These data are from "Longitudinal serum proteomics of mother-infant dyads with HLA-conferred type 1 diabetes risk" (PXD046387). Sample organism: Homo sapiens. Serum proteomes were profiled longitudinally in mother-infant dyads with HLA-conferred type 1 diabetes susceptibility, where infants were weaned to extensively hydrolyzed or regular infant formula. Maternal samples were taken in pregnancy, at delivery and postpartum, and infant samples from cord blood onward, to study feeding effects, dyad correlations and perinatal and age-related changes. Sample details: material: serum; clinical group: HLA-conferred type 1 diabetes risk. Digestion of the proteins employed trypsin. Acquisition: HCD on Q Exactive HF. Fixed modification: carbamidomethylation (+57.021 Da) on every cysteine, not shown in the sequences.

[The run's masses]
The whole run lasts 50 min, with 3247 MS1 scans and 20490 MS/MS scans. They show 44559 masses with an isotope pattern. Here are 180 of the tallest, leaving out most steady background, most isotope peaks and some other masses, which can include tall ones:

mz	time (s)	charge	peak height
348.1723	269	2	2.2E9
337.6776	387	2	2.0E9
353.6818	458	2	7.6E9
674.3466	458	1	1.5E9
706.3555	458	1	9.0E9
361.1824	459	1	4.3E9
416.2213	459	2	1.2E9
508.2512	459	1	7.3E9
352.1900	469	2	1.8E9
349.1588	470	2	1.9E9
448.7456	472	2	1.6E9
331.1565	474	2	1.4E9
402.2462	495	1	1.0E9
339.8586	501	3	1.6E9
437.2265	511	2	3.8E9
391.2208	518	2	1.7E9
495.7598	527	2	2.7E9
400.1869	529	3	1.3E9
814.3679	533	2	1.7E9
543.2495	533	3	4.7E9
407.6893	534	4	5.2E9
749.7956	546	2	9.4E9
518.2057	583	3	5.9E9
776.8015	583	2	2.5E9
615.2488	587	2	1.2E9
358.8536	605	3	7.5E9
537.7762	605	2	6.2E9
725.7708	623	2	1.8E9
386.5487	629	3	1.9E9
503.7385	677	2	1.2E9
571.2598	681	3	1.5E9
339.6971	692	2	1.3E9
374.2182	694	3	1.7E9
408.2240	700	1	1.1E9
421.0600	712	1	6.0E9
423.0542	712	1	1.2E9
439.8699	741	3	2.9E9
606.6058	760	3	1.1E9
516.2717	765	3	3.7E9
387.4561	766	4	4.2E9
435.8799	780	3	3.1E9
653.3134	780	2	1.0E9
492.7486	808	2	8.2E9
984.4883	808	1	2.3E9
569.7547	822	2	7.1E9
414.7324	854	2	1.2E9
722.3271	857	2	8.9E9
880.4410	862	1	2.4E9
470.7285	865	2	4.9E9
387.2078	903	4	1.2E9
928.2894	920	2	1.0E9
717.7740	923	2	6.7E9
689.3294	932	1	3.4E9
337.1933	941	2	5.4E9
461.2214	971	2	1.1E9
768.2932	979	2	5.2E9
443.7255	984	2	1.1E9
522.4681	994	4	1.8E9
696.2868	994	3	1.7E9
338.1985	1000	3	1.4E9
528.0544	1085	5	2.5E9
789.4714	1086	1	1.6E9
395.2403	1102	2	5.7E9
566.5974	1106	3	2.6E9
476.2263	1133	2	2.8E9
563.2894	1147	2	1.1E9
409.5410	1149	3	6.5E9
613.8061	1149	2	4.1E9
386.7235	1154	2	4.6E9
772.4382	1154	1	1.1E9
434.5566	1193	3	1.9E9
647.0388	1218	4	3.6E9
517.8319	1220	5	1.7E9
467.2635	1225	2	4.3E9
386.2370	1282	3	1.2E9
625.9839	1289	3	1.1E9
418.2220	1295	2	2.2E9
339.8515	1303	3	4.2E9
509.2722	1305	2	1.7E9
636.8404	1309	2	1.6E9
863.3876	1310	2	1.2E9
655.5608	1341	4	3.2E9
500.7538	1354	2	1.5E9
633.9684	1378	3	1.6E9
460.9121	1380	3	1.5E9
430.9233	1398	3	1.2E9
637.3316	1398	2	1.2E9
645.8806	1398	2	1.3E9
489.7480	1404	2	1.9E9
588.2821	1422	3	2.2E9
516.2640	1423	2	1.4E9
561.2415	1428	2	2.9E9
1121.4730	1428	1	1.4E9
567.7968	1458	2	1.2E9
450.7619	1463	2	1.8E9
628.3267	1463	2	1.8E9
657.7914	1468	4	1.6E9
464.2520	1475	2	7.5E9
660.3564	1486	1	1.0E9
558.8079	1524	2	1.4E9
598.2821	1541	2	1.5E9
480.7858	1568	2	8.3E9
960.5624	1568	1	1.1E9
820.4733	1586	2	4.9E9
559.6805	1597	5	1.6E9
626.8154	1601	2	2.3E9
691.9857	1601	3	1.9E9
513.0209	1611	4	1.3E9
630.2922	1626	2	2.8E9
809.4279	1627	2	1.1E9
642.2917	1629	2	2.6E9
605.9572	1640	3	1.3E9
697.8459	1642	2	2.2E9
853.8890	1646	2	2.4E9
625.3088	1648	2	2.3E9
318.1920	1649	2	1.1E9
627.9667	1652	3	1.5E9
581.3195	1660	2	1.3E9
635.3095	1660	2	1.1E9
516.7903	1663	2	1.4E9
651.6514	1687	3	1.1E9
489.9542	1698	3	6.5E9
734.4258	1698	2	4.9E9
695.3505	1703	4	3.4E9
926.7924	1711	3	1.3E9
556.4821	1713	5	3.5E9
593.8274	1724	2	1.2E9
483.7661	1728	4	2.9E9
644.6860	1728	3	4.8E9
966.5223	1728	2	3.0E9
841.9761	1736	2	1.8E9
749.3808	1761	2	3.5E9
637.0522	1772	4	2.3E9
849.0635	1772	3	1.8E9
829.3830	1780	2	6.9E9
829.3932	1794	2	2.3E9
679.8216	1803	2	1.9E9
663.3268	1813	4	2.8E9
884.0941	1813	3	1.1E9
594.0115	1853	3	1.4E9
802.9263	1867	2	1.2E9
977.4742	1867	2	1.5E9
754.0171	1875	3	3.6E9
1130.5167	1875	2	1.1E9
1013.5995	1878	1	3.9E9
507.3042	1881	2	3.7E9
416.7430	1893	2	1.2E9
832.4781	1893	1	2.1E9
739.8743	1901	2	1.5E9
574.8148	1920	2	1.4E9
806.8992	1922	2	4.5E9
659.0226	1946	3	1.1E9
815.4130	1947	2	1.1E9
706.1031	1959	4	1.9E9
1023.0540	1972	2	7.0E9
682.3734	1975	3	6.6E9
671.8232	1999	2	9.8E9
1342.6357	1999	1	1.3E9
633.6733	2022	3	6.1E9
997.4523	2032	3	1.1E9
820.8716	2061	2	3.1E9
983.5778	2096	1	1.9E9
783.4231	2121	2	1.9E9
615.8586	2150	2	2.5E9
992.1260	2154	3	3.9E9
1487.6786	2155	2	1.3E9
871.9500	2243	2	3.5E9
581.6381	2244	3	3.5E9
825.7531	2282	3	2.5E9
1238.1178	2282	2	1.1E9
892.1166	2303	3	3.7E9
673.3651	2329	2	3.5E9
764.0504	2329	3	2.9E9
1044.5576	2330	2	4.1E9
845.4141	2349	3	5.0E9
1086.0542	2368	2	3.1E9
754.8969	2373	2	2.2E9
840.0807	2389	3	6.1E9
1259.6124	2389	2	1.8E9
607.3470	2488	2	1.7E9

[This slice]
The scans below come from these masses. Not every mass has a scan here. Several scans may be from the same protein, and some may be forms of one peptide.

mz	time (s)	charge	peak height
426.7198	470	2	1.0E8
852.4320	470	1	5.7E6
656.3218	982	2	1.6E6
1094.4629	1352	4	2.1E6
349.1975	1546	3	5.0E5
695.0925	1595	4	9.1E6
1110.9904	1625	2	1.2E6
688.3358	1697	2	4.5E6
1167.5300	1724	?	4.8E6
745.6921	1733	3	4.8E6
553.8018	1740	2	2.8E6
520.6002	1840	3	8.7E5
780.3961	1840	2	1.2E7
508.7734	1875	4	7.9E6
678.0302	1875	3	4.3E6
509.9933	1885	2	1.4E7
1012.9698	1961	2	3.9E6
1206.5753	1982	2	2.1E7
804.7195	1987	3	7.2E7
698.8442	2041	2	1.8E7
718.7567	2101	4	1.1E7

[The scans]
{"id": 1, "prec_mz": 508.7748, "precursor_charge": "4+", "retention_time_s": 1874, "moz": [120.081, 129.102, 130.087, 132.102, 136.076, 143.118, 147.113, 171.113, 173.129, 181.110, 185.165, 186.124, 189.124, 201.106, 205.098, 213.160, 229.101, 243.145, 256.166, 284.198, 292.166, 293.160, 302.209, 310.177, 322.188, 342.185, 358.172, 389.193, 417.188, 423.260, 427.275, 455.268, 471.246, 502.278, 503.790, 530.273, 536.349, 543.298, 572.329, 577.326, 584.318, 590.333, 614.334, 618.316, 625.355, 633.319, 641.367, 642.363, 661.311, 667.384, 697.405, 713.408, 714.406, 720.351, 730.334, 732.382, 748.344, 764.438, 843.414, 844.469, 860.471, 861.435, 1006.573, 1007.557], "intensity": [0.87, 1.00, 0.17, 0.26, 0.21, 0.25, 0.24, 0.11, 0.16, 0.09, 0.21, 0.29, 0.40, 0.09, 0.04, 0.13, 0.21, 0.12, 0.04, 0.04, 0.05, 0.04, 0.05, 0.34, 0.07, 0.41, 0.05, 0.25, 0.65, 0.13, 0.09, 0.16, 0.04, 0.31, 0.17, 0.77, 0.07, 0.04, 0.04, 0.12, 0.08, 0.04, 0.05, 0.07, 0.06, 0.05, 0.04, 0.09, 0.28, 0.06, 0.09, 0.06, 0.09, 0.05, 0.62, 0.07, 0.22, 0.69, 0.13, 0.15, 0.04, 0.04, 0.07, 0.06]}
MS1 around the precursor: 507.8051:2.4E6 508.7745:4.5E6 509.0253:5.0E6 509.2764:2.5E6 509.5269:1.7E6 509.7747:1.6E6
Match: EPAHLMSLFGGKPMIIYK
ID confidence: 0.90
Peaks accounted for: 147.113 (y1), 310.177 (y2), 423.260 (y3), 536.349 (y4), 667.384 (y5), 764.438 (y6), 1006.573 (y9), 503.790 (y9 2+), 577.326 (y10 2+), 129.102 (y1-H2O), 130.087 (y1-NH3), 292.166 (y2-H2O), 625.355 (y11-NH3 2+), 417.188 (b4-H2O), 530.273 (b5-H2O), 661.311 (b6-H2O), 748.344 (b7-H2O), 861.435 (b8-H2O), 186.124 (internal GK), 201.106 (internal PM-CO), 205.098 (internal FG), 229.101 (internal PM), 243.145 (internal GGK), 322.188 (internal AHL), 342.185 (internal PMI), 455.268 (internal PMII), 120.081 (imm. F), 136.076 (imm. Y)

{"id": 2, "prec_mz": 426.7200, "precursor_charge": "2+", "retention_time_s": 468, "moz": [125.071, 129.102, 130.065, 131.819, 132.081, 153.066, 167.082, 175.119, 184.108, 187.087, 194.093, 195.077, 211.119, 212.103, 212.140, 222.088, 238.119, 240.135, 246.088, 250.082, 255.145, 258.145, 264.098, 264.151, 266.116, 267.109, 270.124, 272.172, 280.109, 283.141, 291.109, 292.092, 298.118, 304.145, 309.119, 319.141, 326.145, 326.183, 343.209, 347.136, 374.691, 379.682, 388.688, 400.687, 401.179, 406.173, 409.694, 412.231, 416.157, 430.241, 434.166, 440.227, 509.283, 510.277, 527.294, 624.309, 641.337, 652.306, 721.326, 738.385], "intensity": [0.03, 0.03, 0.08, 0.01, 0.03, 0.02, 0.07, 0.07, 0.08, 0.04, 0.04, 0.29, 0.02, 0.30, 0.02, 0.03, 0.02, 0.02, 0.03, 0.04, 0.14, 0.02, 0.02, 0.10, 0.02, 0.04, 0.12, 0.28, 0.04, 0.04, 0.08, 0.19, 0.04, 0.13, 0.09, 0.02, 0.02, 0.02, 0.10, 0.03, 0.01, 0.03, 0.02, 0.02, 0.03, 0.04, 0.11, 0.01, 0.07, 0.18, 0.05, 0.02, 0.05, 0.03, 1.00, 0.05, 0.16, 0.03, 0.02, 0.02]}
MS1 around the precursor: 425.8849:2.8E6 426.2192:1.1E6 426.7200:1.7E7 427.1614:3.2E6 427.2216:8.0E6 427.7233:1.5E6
Match: NPNPSAPR
ID confidence: 0.99
Peaks accounted for: 175.119 (y1), 272.172 (y2), 343.209 (y3), 430.241 (y4), 527.294 (y5), 264.151 (y5 2+), 641.337 (y6), 738.385 (y7), 212.103 (b2), 326.145 (b3), 255.145 (y2-NH3), 326.183 (y3-NH3), 412.231 (y4-H2O), 509.283 (y5-H2O), 624.309 (y6-NH3), 194.093 (b2-H2O), 195.077 (b2-NH3), 309.119 (b3-NH3), 406.173 (b4-NH3), 184.108 (a2)

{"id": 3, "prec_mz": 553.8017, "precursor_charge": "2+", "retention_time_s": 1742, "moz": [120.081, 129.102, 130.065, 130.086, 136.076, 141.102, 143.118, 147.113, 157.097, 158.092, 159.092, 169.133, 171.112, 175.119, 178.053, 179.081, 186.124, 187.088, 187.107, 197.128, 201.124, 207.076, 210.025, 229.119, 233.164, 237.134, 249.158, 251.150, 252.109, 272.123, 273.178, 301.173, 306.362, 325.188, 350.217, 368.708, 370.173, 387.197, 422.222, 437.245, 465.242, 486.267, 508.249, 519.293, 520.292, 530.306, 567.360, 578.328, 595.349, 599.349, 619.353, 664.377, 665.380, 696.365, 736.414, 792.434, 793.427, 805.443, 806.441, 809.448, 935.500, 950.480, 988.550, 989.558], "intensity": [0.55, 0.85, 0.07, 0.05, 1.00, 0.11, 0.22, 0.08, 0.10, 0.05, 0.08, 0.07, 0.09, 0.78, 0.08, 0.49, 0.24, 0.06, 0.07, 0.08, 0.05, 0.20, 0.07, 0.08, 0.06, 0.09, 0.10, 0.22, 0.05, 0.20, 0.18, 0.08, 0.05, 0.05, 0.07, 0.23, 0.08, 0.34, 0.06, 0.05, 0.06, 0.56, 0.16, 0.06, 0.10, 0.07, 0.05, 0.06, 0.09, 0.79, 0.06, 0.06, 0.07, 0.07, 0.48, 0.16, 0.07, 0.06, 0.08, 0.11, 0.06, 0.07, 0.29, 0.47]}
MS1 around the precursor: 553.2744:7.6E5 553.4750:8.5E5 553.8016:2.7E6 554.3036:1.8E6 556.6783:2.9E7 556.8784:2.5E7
Match: (+43.01)-IDVHLVPDR
ID confidence: 0.85
Peaks accounted for: 175.119 (y1), 387.197 (y3), 486.267 (y4), 599.349 (y5), 736.414 (y6), 368.708 (y6 2+), 157.097 (b1), 272.123 (b2), 508.249 (b4), 158.092 (y1-NH3), 370.173 (y3-NH3), 129.102 (a1), 350.217 (internal VHL), 465.242 (internal DVHL)

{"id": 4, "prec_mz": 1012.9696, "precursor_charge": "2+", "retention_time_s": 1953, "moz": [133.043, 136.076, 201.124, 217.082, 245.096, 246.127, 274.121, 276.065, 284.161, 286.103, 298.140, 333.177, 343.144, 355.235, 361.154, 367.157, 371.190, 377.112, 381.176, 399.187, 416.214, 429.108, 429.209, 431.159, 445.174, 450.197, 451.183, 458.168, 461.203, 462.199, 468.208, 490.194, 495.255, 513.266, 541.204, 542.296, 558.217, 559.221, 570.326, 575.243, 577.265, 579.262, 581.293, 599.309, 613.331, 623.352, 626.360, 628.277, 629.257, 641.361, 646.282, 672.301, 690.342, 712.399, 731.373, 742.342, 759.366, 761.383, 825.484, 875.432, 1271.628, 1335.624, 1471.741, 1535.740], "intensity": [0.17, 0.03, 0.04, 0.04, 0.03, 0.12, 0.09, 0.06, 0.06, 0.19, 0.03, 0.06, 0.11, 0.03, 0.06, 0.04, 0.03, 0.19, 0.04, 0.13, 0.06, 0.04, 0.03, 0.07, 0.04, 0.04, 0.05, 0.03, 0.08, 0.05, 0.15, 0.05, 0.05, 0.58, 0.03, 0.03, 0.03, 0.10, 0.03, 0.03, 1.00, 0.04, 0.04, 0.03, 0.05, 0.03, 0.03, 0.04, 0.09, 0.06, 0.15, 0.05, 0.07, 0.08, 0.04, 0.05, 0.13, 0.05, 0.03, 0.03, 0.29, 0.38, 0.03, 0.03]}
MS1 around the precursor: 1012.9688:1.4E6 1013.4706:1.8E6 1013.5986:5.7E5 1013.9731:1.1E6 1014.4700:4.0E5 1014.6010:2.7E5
Match: TDCLSLPSFENAIPM(+15.99)GEK
ID confidence: 0.99
Peaks accounted for: 333.177 (y3), 577.265 (y5), 690.342 (y6), 761.383 (y7), 875.432 (y8), 1335.624 (y12), 1535.740 (y14), 217.082 (b2), 377.112 (b3), 490.194 (b4), 416.214 (y4-CH4SO), 462.199 (y4-H2O), 513.266 (y5-CH4SO), 1271.628 (y12-CH4SO), 1471.741 (y14-CH4SO), 759.366 (y14-H2O 2+), 559.221 (b5-H2O), 672.301 (b6-H2O), 343.144 (internal CLS-H2O), 361.154 (internal CLS), 431.159 (internal PM(+15.99)GE), 461.203 (internal PSFE), 575.243 (internal PSFEN), 646.282 (internal PSFENA), 133.043 (imm. C(cam))

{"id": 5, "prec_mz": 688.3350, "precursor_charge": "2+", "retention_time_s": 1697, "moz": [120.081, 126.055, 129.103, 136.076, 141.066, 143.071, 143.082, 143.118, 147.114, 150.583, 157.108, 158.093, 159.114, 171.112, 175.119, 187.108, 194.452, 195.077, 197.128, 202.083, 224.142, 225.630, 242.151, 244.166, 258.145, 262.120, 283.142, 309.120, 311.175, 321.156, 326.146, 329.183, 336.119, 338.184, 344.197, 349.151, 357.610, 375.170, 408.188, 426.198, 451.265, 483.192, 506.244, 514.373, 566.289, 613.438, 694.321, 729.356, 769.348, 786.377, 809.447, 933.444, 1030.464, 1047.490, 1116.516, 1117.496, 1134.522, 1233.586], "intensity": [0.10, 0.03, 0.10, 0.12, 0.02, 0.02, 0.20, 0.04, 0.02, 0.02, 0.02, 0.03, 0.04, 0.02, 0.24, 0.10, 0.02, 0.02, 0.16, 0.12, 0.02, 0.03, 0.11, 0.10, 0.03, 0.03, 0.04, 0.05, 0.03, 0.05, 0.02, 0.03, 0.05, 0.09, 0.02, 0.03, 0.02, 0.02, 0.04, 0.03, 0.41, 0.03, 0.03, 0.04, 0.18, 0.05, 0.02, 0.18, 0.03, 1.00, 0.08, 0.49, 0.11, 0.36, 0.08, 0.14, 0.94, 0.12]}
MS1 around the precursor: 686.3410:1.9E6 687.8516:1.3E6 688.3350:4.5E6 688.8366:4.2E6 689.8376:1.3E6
Match: AAVSNFGYDLYR
ID confidence: 0.99
Peaks accounted for: 175.119 (y1), 338.184 (y2), 451.265 (y3), 566.289 (y4), 729.356 (y5), 786.377 (y6), 933.444 (y7), 1047.490 (y8), 1134.522 (y9), 1233.586 (y10), 143.082 (b2), 242.151 (b3), 329.183 (b4), 157.108 (y1-H2O), 158.093 (y1-NH3), 321.156 (y2-NH3), 769.348 (y6-NH3), 1030.464 (y8-NH3), 1116.516 (y9-H2O), 1117.496 (y9-NH3), 224.142 (b3-H2O), 311.175 (b4-H2O), 426.198 (b5-NH3), 143.118 (internal AV-CO), 159.114 (internal VS-CO), 171.112 (internal AV), 187.108 (internal VS), 202.083 (internal SN), 258.145 (internal AVS), 262.120 (internal NF), 336.119 (internal GYD), 349.151 (internal SNF), 120.081 (imm. F), 136.076 (imm. Y)

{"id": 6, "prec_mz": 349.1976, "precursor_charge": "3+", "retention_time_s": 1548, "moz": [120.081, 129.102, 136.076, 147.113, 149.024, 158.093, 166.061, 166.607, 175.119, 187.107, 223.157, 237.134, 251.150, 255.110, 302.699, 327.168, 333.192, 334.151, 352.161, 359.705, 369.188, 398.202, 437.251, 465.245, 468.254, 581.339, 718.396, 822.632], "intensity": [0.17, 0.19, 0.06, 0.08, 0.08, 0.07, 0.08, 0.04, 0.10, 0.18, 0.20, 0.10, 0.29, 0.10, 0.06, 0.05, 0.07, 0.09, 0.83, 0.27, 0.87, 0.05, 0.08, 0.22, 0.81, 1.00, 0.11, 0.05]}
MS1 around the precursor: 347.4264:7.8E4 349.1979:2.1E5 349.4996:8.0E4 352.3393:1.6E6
Match: IDVHLVPD(-18.01)R
ID confidence: 0.90
Peaks accounted for: 175.119 (y1), 369.188 (y3), 468.254 (y4), 581.339 (y5), 718.396 (y6), 359.705 (y6 2+), 465.245 (b4), 158.093 (y1-NH3), 255.110 (y2-NH3), 352.161 (y3-NH3), 437.251 (a4), 237.134 (internal VH), 251.150 (internal HL)

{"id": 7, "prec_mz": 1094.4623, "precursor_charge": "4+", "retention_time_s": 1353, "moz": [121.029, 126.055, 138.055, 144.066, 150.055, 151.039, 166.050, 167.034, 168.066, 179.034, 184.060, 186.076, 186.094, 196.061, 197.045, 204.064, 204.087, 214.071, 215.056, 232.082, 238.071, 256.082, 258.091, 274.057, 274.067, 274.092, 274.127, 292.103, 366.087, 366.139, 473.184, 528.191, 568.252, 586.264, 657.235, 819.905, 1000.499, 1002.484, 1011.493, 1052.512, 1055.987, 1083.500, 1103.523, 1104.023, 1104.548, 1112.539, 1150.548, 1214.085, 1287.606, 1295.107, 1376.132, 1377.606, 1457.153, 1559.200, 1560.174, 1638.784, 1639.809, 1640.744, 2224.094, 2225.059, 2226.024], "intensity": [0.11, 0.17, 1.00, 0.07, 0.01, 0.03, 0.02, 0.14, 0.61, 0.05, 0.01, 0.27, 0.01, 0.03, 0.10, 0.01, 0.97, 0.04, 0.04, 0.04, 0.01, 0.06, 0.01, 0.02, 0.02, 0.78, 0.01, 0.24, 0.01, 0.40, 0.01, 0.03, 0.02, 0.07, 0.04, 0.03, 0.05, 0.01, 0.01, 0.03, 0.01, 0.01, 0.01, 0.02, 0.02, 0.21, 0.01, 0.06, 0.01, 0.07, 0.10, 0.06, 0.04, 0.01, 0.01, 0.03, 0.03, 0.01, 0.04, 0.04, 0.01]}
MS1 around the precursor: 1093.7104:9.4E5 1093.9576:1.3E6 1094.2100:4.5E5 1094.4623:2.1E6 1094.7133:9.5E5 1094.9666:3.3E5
Match: IPCSQPPQIEHGTINSSR plus an N-glycan near 2353 Da; its composition is open, taking the precursor as the M+1 isotope peak
ID confidence: 0.90
Peaks accounted for: 1000.499 (y9), 586.264 (b5), 1150.548 (b10), 1287.606 (b11), 568.252 (b5-H2O), 138.055 (ox HexNAc fragment), 144.066 (ox HexNAc fragment), 168.066 (ox HexNAc-2H2O), 186.076 (ox HexNAc-H2O), 204.087 (ox HexNAc), 366.139 (ox HexHexNAc), 528.191 (ox Hex2HexNAc), 1112.539 (Y1 2+), 1214.085 (Y2 2+), 1295.107 (Y3 2+), 1376.132 (Y4 2+), 1457.153 (Y5 2+), 2224.094 (Y1), 258.091 (internal PC), 473.184 (internal PCSQ)

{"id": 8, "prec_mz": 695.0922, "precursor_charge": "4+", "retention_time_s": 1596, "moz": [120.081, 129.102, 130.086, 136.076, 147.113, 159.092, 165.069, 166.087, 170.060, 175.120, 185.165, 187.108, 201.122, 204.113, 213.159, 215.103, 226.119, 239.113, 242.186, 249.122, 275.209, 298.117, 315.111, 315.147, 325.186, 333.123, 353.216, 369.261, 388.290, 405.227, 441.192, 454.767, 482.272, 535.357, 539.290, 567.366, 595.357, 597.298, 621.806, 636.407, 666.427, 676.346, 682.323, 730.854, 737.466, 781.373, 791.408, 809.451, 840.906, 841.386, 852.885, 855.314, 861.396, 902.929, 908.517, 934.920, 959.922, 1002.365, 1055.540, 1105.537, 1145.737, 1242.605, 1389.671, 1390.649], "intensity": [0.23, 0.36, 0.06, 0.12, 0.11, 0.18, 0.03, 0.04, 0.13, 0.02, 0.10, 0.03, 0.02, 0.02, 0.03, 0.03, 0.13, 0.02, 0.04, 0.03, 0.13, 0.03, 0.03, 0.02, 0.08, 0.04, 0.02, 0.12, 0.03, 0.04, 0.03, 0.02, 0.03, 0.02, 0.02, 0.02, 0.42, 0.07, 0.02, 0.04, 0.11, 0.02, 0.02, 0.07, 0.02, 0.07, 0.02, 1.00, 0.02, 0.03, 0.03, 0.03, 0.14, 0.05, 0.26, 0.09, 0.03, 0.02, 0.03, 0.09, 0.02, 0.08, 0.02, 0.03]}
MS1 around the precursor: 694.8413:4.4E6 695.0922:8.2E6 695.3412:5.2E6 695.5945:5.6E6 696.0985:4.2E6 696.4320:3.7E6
Match: no peptide assigned

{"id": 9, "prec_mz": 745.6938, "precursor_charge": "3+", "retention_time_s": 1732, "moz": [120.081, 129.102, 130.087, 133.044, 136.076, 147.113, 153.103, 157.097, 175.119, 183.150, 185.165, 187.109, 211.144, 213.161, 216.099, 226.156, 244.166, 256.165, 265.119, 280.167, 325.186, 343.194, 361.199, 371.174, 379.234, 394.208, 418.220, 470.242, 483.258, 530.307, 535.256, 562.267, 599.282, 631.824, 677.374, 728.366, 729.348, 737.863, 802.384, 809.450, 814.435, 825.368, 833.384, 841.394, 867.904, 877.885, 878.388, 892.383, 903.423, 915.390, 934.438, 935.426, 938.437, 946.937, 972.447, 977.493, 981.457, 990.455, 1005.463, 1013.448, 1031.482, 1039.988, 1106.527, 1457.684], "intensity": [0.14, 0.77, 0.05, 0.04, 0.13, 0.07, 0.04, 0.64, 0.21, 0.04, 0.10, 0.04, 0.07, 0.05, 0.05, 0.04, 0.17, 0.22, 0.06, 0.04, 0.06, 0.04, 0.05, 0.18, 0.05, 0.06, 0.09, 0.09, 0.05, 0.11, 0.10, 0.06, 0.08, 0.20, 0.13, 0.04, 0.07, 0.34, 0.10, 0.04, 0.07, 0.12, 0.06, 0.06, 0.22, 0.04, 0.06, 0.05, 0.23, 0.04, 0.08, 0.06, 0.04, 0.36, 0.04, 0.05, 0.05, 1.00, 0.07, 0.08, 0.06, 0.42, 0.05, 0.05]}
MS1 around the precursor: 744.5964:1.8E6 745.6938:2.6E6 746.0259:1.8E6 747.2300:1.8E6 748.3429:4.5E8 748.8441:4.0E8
Match: (+43.01)-IVSSAMEPDREYHFGQAVR
ID confidence: 0.90
Peaks accounted for: 175.119 (y1), 530.307 (y5), 677.374 (y6), 814.435 (y7), 977.493 (y8), 631.824 (y10 2+), 737.863 (y12 2+), 802.384 (y13 2+), 867.904 (y14 2+), 903.423 (y15 2+), 946.937 (y16 2+), 990.455 (y17 2+), 1039.988 (y18 2+), 157.097 (b1), 256.165 (b2), 343.194 (b3), 1457.684 (y12-NH3), 729.348 (y12-NH3 2+), 1031.482 (y18-NH3 2+), 325.186 (b3-H2O), 483.258 (b5-H2O), 972.447 (b17-H2O 2+), 129.102 (a1), 187.109 (internal VS), 120.081 (imm. F), 136.076 (imm. Y)

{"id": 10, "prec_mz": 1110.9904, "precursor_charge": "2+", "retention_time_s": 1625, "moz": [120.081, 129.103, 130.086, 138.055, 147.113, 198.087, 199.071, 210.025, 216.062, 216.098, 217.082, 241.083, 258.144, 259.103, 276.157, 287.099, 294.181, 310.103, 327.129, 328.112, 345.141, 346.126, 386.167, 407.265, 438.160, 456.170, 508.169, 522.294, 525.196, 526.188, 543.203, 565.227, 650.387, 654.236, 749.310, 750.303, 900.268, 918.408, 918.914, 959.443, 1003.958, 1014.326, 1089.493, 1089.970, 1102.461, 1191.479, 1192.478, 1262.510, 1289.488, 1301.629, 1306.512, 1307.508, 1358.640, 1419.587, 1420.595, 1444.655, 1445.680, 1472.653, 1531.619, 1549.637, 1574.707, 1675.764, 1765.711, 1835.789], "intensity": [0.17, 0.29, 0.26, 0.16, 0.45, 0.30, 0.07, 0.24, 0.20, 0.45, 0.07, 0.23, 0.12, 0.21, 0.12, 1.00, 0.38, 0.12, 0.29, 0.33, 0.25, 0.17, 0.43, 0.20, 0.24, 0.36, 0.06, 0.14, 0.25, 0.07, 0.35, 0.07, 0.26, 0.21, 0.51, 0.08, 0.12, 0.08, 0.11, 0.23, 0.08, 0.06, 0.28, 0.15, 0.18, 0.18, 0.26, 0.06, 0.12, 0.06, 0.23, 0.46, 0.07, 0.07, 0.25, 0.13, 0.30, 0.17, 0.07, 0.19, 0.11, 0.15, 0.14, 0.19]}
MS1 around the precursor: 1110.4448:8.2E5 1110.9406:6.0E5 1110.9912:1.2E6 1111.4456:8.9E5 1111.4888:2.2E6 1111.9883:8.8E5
Match: (+43.01)-GDAVCTESGWRPLPSCEEK
ID confidence: 0.90
Peaks accounted for: 147.113 (y1), 276.157 (y2), 565.227 (y4), 749.310 (y6), 959.443 (y8), 1301.629 (y10), 1358.640 (y11), 1445.680 (y12), 1574.707 (y13), 1675.764 (y14), 1835.789 (y15), 918.408 (y15 2+), 216.062 (b2), 287.099 (b3), 386.167 (b4), 1262.510 (b11), 1472.653 (b13), 129.103 (y1-H2O), 130.086 (y1-NH3), 258.144 (y2-H2O), 259.103 (a3), 1444.655 (a13), 1102.461 (precursor-NH3 2+), 918.914 (y15 2+ 13C)

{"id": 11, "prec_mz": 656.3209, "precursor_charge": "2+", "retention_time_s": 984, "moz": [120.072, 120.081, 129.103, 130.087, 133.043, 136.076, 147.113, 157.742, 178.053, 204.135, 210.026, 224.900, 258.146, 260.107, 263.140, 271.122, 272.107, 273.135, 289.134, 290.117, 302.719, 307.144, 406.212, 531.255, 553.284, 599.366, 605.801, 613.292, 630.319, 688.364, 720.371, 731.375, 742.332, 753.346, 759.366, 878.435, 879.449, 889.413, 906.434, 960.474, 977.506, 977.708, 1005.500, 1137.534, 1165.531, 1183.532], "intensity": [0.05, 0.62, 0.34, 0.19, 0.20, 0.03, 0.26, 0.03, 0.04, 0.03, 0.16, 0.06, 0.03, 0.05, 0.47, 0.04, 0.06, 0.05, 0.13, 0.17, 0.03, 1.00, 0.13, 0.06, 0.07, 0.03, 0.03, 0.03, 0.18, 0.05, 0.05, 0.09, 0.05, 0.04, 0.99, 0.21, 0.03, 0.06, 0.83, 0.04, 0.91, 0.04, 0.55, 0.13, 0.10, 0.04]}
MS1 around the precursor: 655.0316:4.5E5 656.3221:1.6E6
Match: RTGESVEFVCK
ID confidence: 0.99
Peaks accounted for: 147.113 (y1), 307.144 (y2), 406.212 (y3), 553.284 (y4), 531.255 (b5), 630.319 (b6), 759.366 (b7), 906.434 (b8), 1005.500 (b9), 1165.531 (b10), 129.103 (y1-H2O), 130.087 (y1-NH3), 289.134 (y2-H2O), 290.117 (y2-NH3), 1137.534 (y10-H2O), 613.292 (b6-NH3), 742.332 (b7-NH3), 889.413 (b8-NH3), 878.435 (a8), 977.506 (a9), 260.107 (internal VC), 120.081 (imm. F), 133.043 (imm. C(cam))

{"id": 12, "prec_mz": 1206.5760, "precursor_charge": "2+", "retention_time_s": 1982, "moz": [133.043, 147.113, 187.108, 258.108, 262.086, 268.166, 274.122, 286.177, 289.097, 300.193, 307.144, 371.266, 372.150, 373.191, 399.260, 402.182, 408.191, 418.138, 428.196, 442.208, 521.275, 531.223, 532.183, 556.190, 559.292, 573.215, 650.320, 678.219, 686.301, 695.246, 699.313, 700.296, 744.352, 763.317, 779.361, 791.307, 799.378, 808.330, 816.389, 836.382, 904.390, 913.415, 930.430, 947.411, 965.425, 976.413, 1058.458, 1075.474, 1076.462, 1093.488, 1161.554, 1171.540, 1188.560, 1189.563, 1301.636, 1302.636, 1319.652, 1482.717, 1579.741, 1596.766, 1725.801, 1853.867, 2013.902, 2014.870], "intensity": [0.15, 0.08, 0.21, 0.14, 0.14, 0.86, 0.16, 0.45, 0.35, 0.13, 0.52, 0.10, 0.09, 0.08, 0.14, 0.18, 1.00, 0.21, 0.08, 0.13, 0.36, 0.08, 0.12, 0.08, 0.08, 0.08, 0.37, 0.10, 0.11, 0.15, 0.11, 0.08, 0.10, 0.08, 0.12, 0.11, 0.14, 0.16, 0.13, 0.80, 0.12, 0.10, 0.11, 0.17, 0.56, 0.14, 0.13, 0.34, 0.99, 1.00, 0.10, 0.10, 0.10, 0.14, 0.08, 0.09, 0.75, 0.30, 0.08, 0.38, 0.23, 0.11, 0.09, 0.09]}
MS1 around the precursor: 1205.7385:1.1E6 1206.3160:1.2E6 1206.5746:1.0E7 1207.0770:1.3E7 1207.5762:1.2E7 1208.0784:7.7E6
Match: VSVLCQENYLIQEGEEITCK
ID confidence: 0.99
Peaks accounted for: 147.113 (y1), 307.144 (y2), 408.191 (y3), 521.275 (y4), 650.320 (y5), 779.361 (y6), 836.382 (y7), 965.425 (y8), 1482.717 (y12), 1596.766 (y13), 1725.801 (y14), 1853.867 (y15), 2013.902 (y16), 187.108 (b2), 286.177 (b3), 399.260 (b4), 559.292 (b5), 816.389 (b7), 930.430 (b8), 947.411 (y8-H2O), 1579.741 (y13-NH3), 268.166 (b3-H2O), 913.415 (b8-NH3), 1076.462 (b9-NH3), 1189.563 (b10-NH3), 1302.636 (b11-NH3), 371.266 (a4), 258.108 (internal QE), 262.086 (internal TC), 274.122 (internal LC), 289.097 (internal CQ), 300.193 (internal SVL), 372.150 (internal QEN), 373.191 (internal VLC), 402.182 (internal LCQ), 418.138 (internal CQE), 531.223 (internal LCQE), 532.183 (internal CQEN), 133.043 (imm. C(cam))

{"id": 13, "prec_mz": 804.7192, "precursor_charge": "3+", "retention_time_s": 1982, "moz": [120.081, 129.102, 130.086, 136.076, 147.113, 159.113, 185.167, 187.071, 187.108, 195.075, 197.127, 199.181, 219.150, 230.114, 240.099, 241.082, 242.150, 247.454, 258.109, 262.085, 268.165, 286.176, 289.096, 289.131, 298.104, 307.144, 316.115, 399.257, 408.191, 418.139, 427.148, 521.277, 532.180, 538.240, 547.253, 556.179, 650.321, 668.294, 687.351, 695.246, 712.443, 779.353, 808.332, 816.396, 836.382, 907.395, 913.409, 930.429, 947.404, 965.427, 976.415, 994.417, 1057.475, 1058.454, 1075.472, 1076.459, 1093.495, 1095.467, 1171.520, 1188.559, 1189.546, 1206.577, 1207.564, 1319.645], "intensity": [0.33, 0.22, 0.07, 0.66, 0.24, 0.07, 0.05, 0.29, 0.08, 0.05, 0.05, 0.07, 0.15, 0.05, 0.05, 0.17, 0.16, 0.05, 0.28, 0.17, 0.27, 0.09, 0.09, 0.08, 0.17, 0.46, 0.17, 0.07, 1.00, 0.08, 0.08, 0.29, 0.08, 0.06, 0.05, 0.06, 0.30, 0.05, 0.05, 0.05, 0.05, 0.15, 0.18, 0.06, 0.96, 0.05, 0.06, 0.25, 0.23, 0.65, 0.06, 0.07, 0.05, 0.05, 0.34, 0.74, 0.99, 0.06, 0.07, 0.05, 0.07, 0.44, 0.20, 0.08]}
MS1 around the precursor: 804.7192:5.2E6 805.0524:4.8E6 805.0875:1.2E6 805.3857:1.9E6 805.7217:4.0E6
Same neutral mass as scan 12, in a different charge state and at about the same time. Shared peaks include scan 12's y1, y2, y3, y4, y5, y6, y7 and y8.
Match: VSVLCQENYLIQEGEEITCK
ID confidence: 0.99
Peaks accounted for: 147.113 (y1), 307.144 (y2), 408.191 (y3), 521.277 (y4), 650.321 (y5), 779.353 (y6), 836.382 (y7), 965.427 (y8), 547.253 (y9 2+), 187.108 (b2), 286.176 (b3), 399.257 (b4), 687.351 (b6), 816.396 (b7), 930.429 (b8), 1093.495 (b9), 1206.577 (b10), 1319.645 (b11), 129.102 (y1-H2O), 130.086 (y1-NH3), 289.131 (y2-H2O), 947.404 (y8-H2O), 538.240 (y9-H2O 2+), 268.165 (b3-H2O), 913.409 (b8-NH3), 1075.472 (b9-H2O), 1076.459 (b9-NH3), 1188.559 (b10-H2O), 1189.546 (b10-NH3), 159.113 (a2), 187.071 (internal EG), 230.114 (internal QE-CO), 240.099 (internal QE-H2O), 242.150 (internal IQ), 258.109 (internal QE), 262.085 (internal TC), 289.096 (internal CQ), 298.104 (internal EGE-H2O), 316.115 (internal EGE), 418.139 (internal CQE), 532.180 (internal CQEN), 136.076 (imm. Y)

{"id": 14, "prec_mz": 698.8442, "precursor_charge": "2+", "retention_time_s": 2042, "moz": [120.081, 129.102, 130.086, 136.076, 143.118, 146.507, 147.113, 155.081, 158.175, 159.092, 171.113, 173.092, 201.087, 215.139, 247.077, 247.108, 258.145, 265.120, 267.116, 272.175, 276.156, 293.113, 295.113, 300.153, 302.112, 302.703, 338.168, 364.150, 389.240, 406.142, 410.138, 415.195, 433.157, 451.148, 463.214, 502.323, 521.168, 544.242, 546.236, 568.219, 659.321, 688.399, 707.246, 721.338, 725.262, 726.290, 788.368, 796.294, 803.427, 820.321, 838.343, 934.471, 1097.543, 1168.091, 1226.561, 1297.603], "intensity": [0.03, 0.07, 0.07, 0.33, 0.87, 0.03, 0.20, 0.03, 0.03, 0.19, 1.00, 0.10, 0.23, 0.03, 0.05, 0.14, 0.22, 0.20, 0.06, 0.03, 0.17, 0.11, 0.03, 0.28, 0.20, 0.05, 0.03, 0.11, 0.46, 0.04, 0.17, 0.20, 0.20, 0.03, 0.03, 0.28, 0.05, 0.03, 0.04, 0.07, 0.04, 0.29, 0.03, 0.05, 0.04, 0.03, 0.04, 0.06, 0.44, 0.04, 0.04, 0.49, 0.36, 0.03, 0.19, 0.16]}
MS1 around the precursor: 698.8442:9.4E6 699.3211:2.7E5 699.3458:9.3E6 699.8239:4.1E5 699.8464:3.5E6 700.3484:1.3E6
Match: VAEYMDWILEK
ID confidence: 0.99
Peaks accounted for: 147.113 (y1), 276.156 (y2), 389.240 (y3), 502.323 (y4), 688.399 (y5), 803.427 (y6), 934.471 (y7), 1097.543 (y8), 1226.561 (y9), 1297.603 (y10), 171.113 (b2), 300.153 (b3), 463.214 (b4), 129.102 (y1-H2O), 130.086 (y1-NH3), 258.145 (y2-H2O), 143.118 (a2), 173.092 (internal AE-CO), 201.087 (internal AE), 247.077 (internal MD), 265.120 (internal EY-CO), 267.116 (internal YM-CO), 293.113 (internal EY), 295.113 (internal YM), 302.112 (internal DW), 364.150 (internal AEY), 410.138 (internal YMD), 415.195 (internal DWI), 546.236 (internal MDWI), 136.076 (imm. Y), 159.092 (imm. W)

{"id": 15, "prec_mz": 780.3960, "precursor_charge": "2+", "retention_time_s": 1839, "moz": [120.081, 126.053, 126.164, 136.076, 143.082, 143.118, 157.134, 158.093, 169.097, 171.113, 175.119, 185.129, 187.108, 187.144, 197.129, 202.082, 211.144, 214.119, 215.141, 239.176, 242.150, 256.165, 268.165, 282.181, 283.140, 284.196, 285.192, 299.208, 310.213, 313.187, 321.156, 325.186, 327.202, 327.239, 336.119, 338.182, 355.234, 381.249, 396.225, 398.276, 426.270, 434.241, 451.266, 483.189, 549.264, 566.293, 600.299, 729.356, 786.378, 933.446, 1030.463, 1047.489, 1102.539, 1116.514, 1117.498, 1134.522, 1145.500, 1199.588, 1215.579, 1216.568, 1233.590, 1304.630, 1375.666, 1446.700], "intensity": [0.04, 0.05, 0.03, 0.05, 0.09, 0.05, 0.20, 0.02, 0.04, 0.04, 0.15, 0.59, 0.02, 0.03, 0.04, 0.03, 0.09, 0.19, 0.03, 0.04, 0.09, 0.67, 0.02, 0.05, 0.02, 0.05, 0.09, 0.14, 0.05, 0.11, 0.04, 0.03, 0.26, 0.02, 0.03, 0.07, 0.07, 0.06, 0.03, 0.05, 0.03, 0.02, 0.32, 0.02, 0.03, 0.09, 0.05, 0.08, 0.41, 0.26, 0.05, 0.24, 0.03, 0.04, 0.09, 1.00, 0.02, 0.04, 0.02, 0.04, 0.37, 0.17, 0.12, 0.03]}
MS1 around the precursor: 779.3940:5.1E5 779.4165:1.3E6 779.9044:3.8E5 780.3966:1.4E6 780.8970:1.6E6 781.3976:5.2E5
Relative to scan 5, this peptide measures about 184.12 Da heavier. Shared peaks include that scan's y3, y4, y5, y6, y7, y8, y9 and y10. Shifted by that mass: that scan's b2 to 327.202 (b4 here), b3 to 426.270 (b5 here).
Match: LAAAVSNFGYDLYR
ID confidence: 0.99
Peaks accounted for: 175.119 (y1), 338.182 (y2), 451.266 (y3), 566.293 (y4), 729.356 (y5), 786.378 (y6), 933.446 (y7), 1047.489 (y8), 1134.522 (y9), 1233.590 (y10), 1304.630 (y11), 1375.666 (y12), 1446.700 (y13), 185.129 (b2), 256.165 (b3), 327.202 (b4), 426.270 (b5), 158.093 (y1-NH3), 321.156 (y2-NH3), 434.241 (y3-NH3), 549.264 (y4-NH3), 1030.463 (y8-NH3), 1116.514 (y9-H2O), 1117.498 (y9-NH3), 1215.579 (y10-H2O), 1216.568 (y10-NH3), 157.134 (a2), 299.208 (a4), 398.276 (a5), 143.082 (internal AA), 143.118 (internal AV-CO), 169.097 (internal VS-H2O), 171.113 (internal AV), 187.108 (internal VS), 202.082 (internal SN), 214.119 (internal AAA), 242.150 (internal AAV), 313.187 (internal AAAV), 336.119 (internal GYD), 483.189 (internal FGYD), 120.081 (imm. F), 136.076 (imm. Y)

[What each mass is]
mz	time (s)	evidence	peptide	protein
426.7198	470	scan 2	NPNPSAPR	SERPINF2
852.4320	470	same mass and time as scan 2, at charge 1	NPNPSAPR	SERPINF2
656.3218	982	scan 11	RTGESVEFVCK	CFH
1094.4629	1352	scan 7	IPCSQPPQIEHGTINSSR carrying about 2353 Da of N-glycan of unsettled composition, taking the precursor as the M+1 isotope peak	CFH
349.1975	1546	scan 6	IDVHLVPD(-18.01)R	CFH
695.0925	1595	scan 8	no label	-
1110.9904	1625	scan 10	(+43.01)-GDAVCTESGWRPLPSCEEK	CFH
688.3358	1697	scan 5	AAVSNFGYDLYR	SERPINF1
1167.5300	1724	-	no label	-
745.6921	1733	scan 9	(+43.01)-IVSSAMEPDREYHFGQAVR	CFH
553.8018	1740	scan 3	(+43.01)-IDVHLVPDR	CFH
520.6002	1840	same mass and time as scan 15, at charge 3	LAAAVSNFGYDLYR	SERPINF1
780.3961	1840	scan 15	LAAAVSNFGYDLYR	SERPINF1
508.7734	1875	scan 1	EPAHLMSLFGGKPMIIYK	GSN
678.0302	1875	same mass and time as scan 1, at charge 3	EPAHLMSLFGGKPMIIYK	GSN
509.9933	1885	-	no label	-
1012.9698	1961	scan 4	TDCLSLPSFENAIPM(+15.99)GEK	CFH
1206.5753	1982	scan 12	VSVLCQENYLIQEGEEITCK	CFH
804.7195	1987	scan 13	VSVLCQENYLIQEGEEITCK	CFH
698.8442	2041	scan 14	VAEYMDWILEK	KLKB1
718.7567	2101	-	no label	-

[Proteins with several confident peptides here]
- Scans 3, 4, 6, 7, 9, 10, 11, 12 and 13: 7 peptides of Complement factor H (CFH, P08603). These scans cover residues 157-175, 247-265, 574-582, 835-854, 868-885, 987-1004 and 1192-1202 of its 1231 residues.
- Scans 5 and 15: 2 peptides of Pigment epithelium-derived factor (SERPINF1, P36955). These scans cover residues 54-67 of its 418 residues.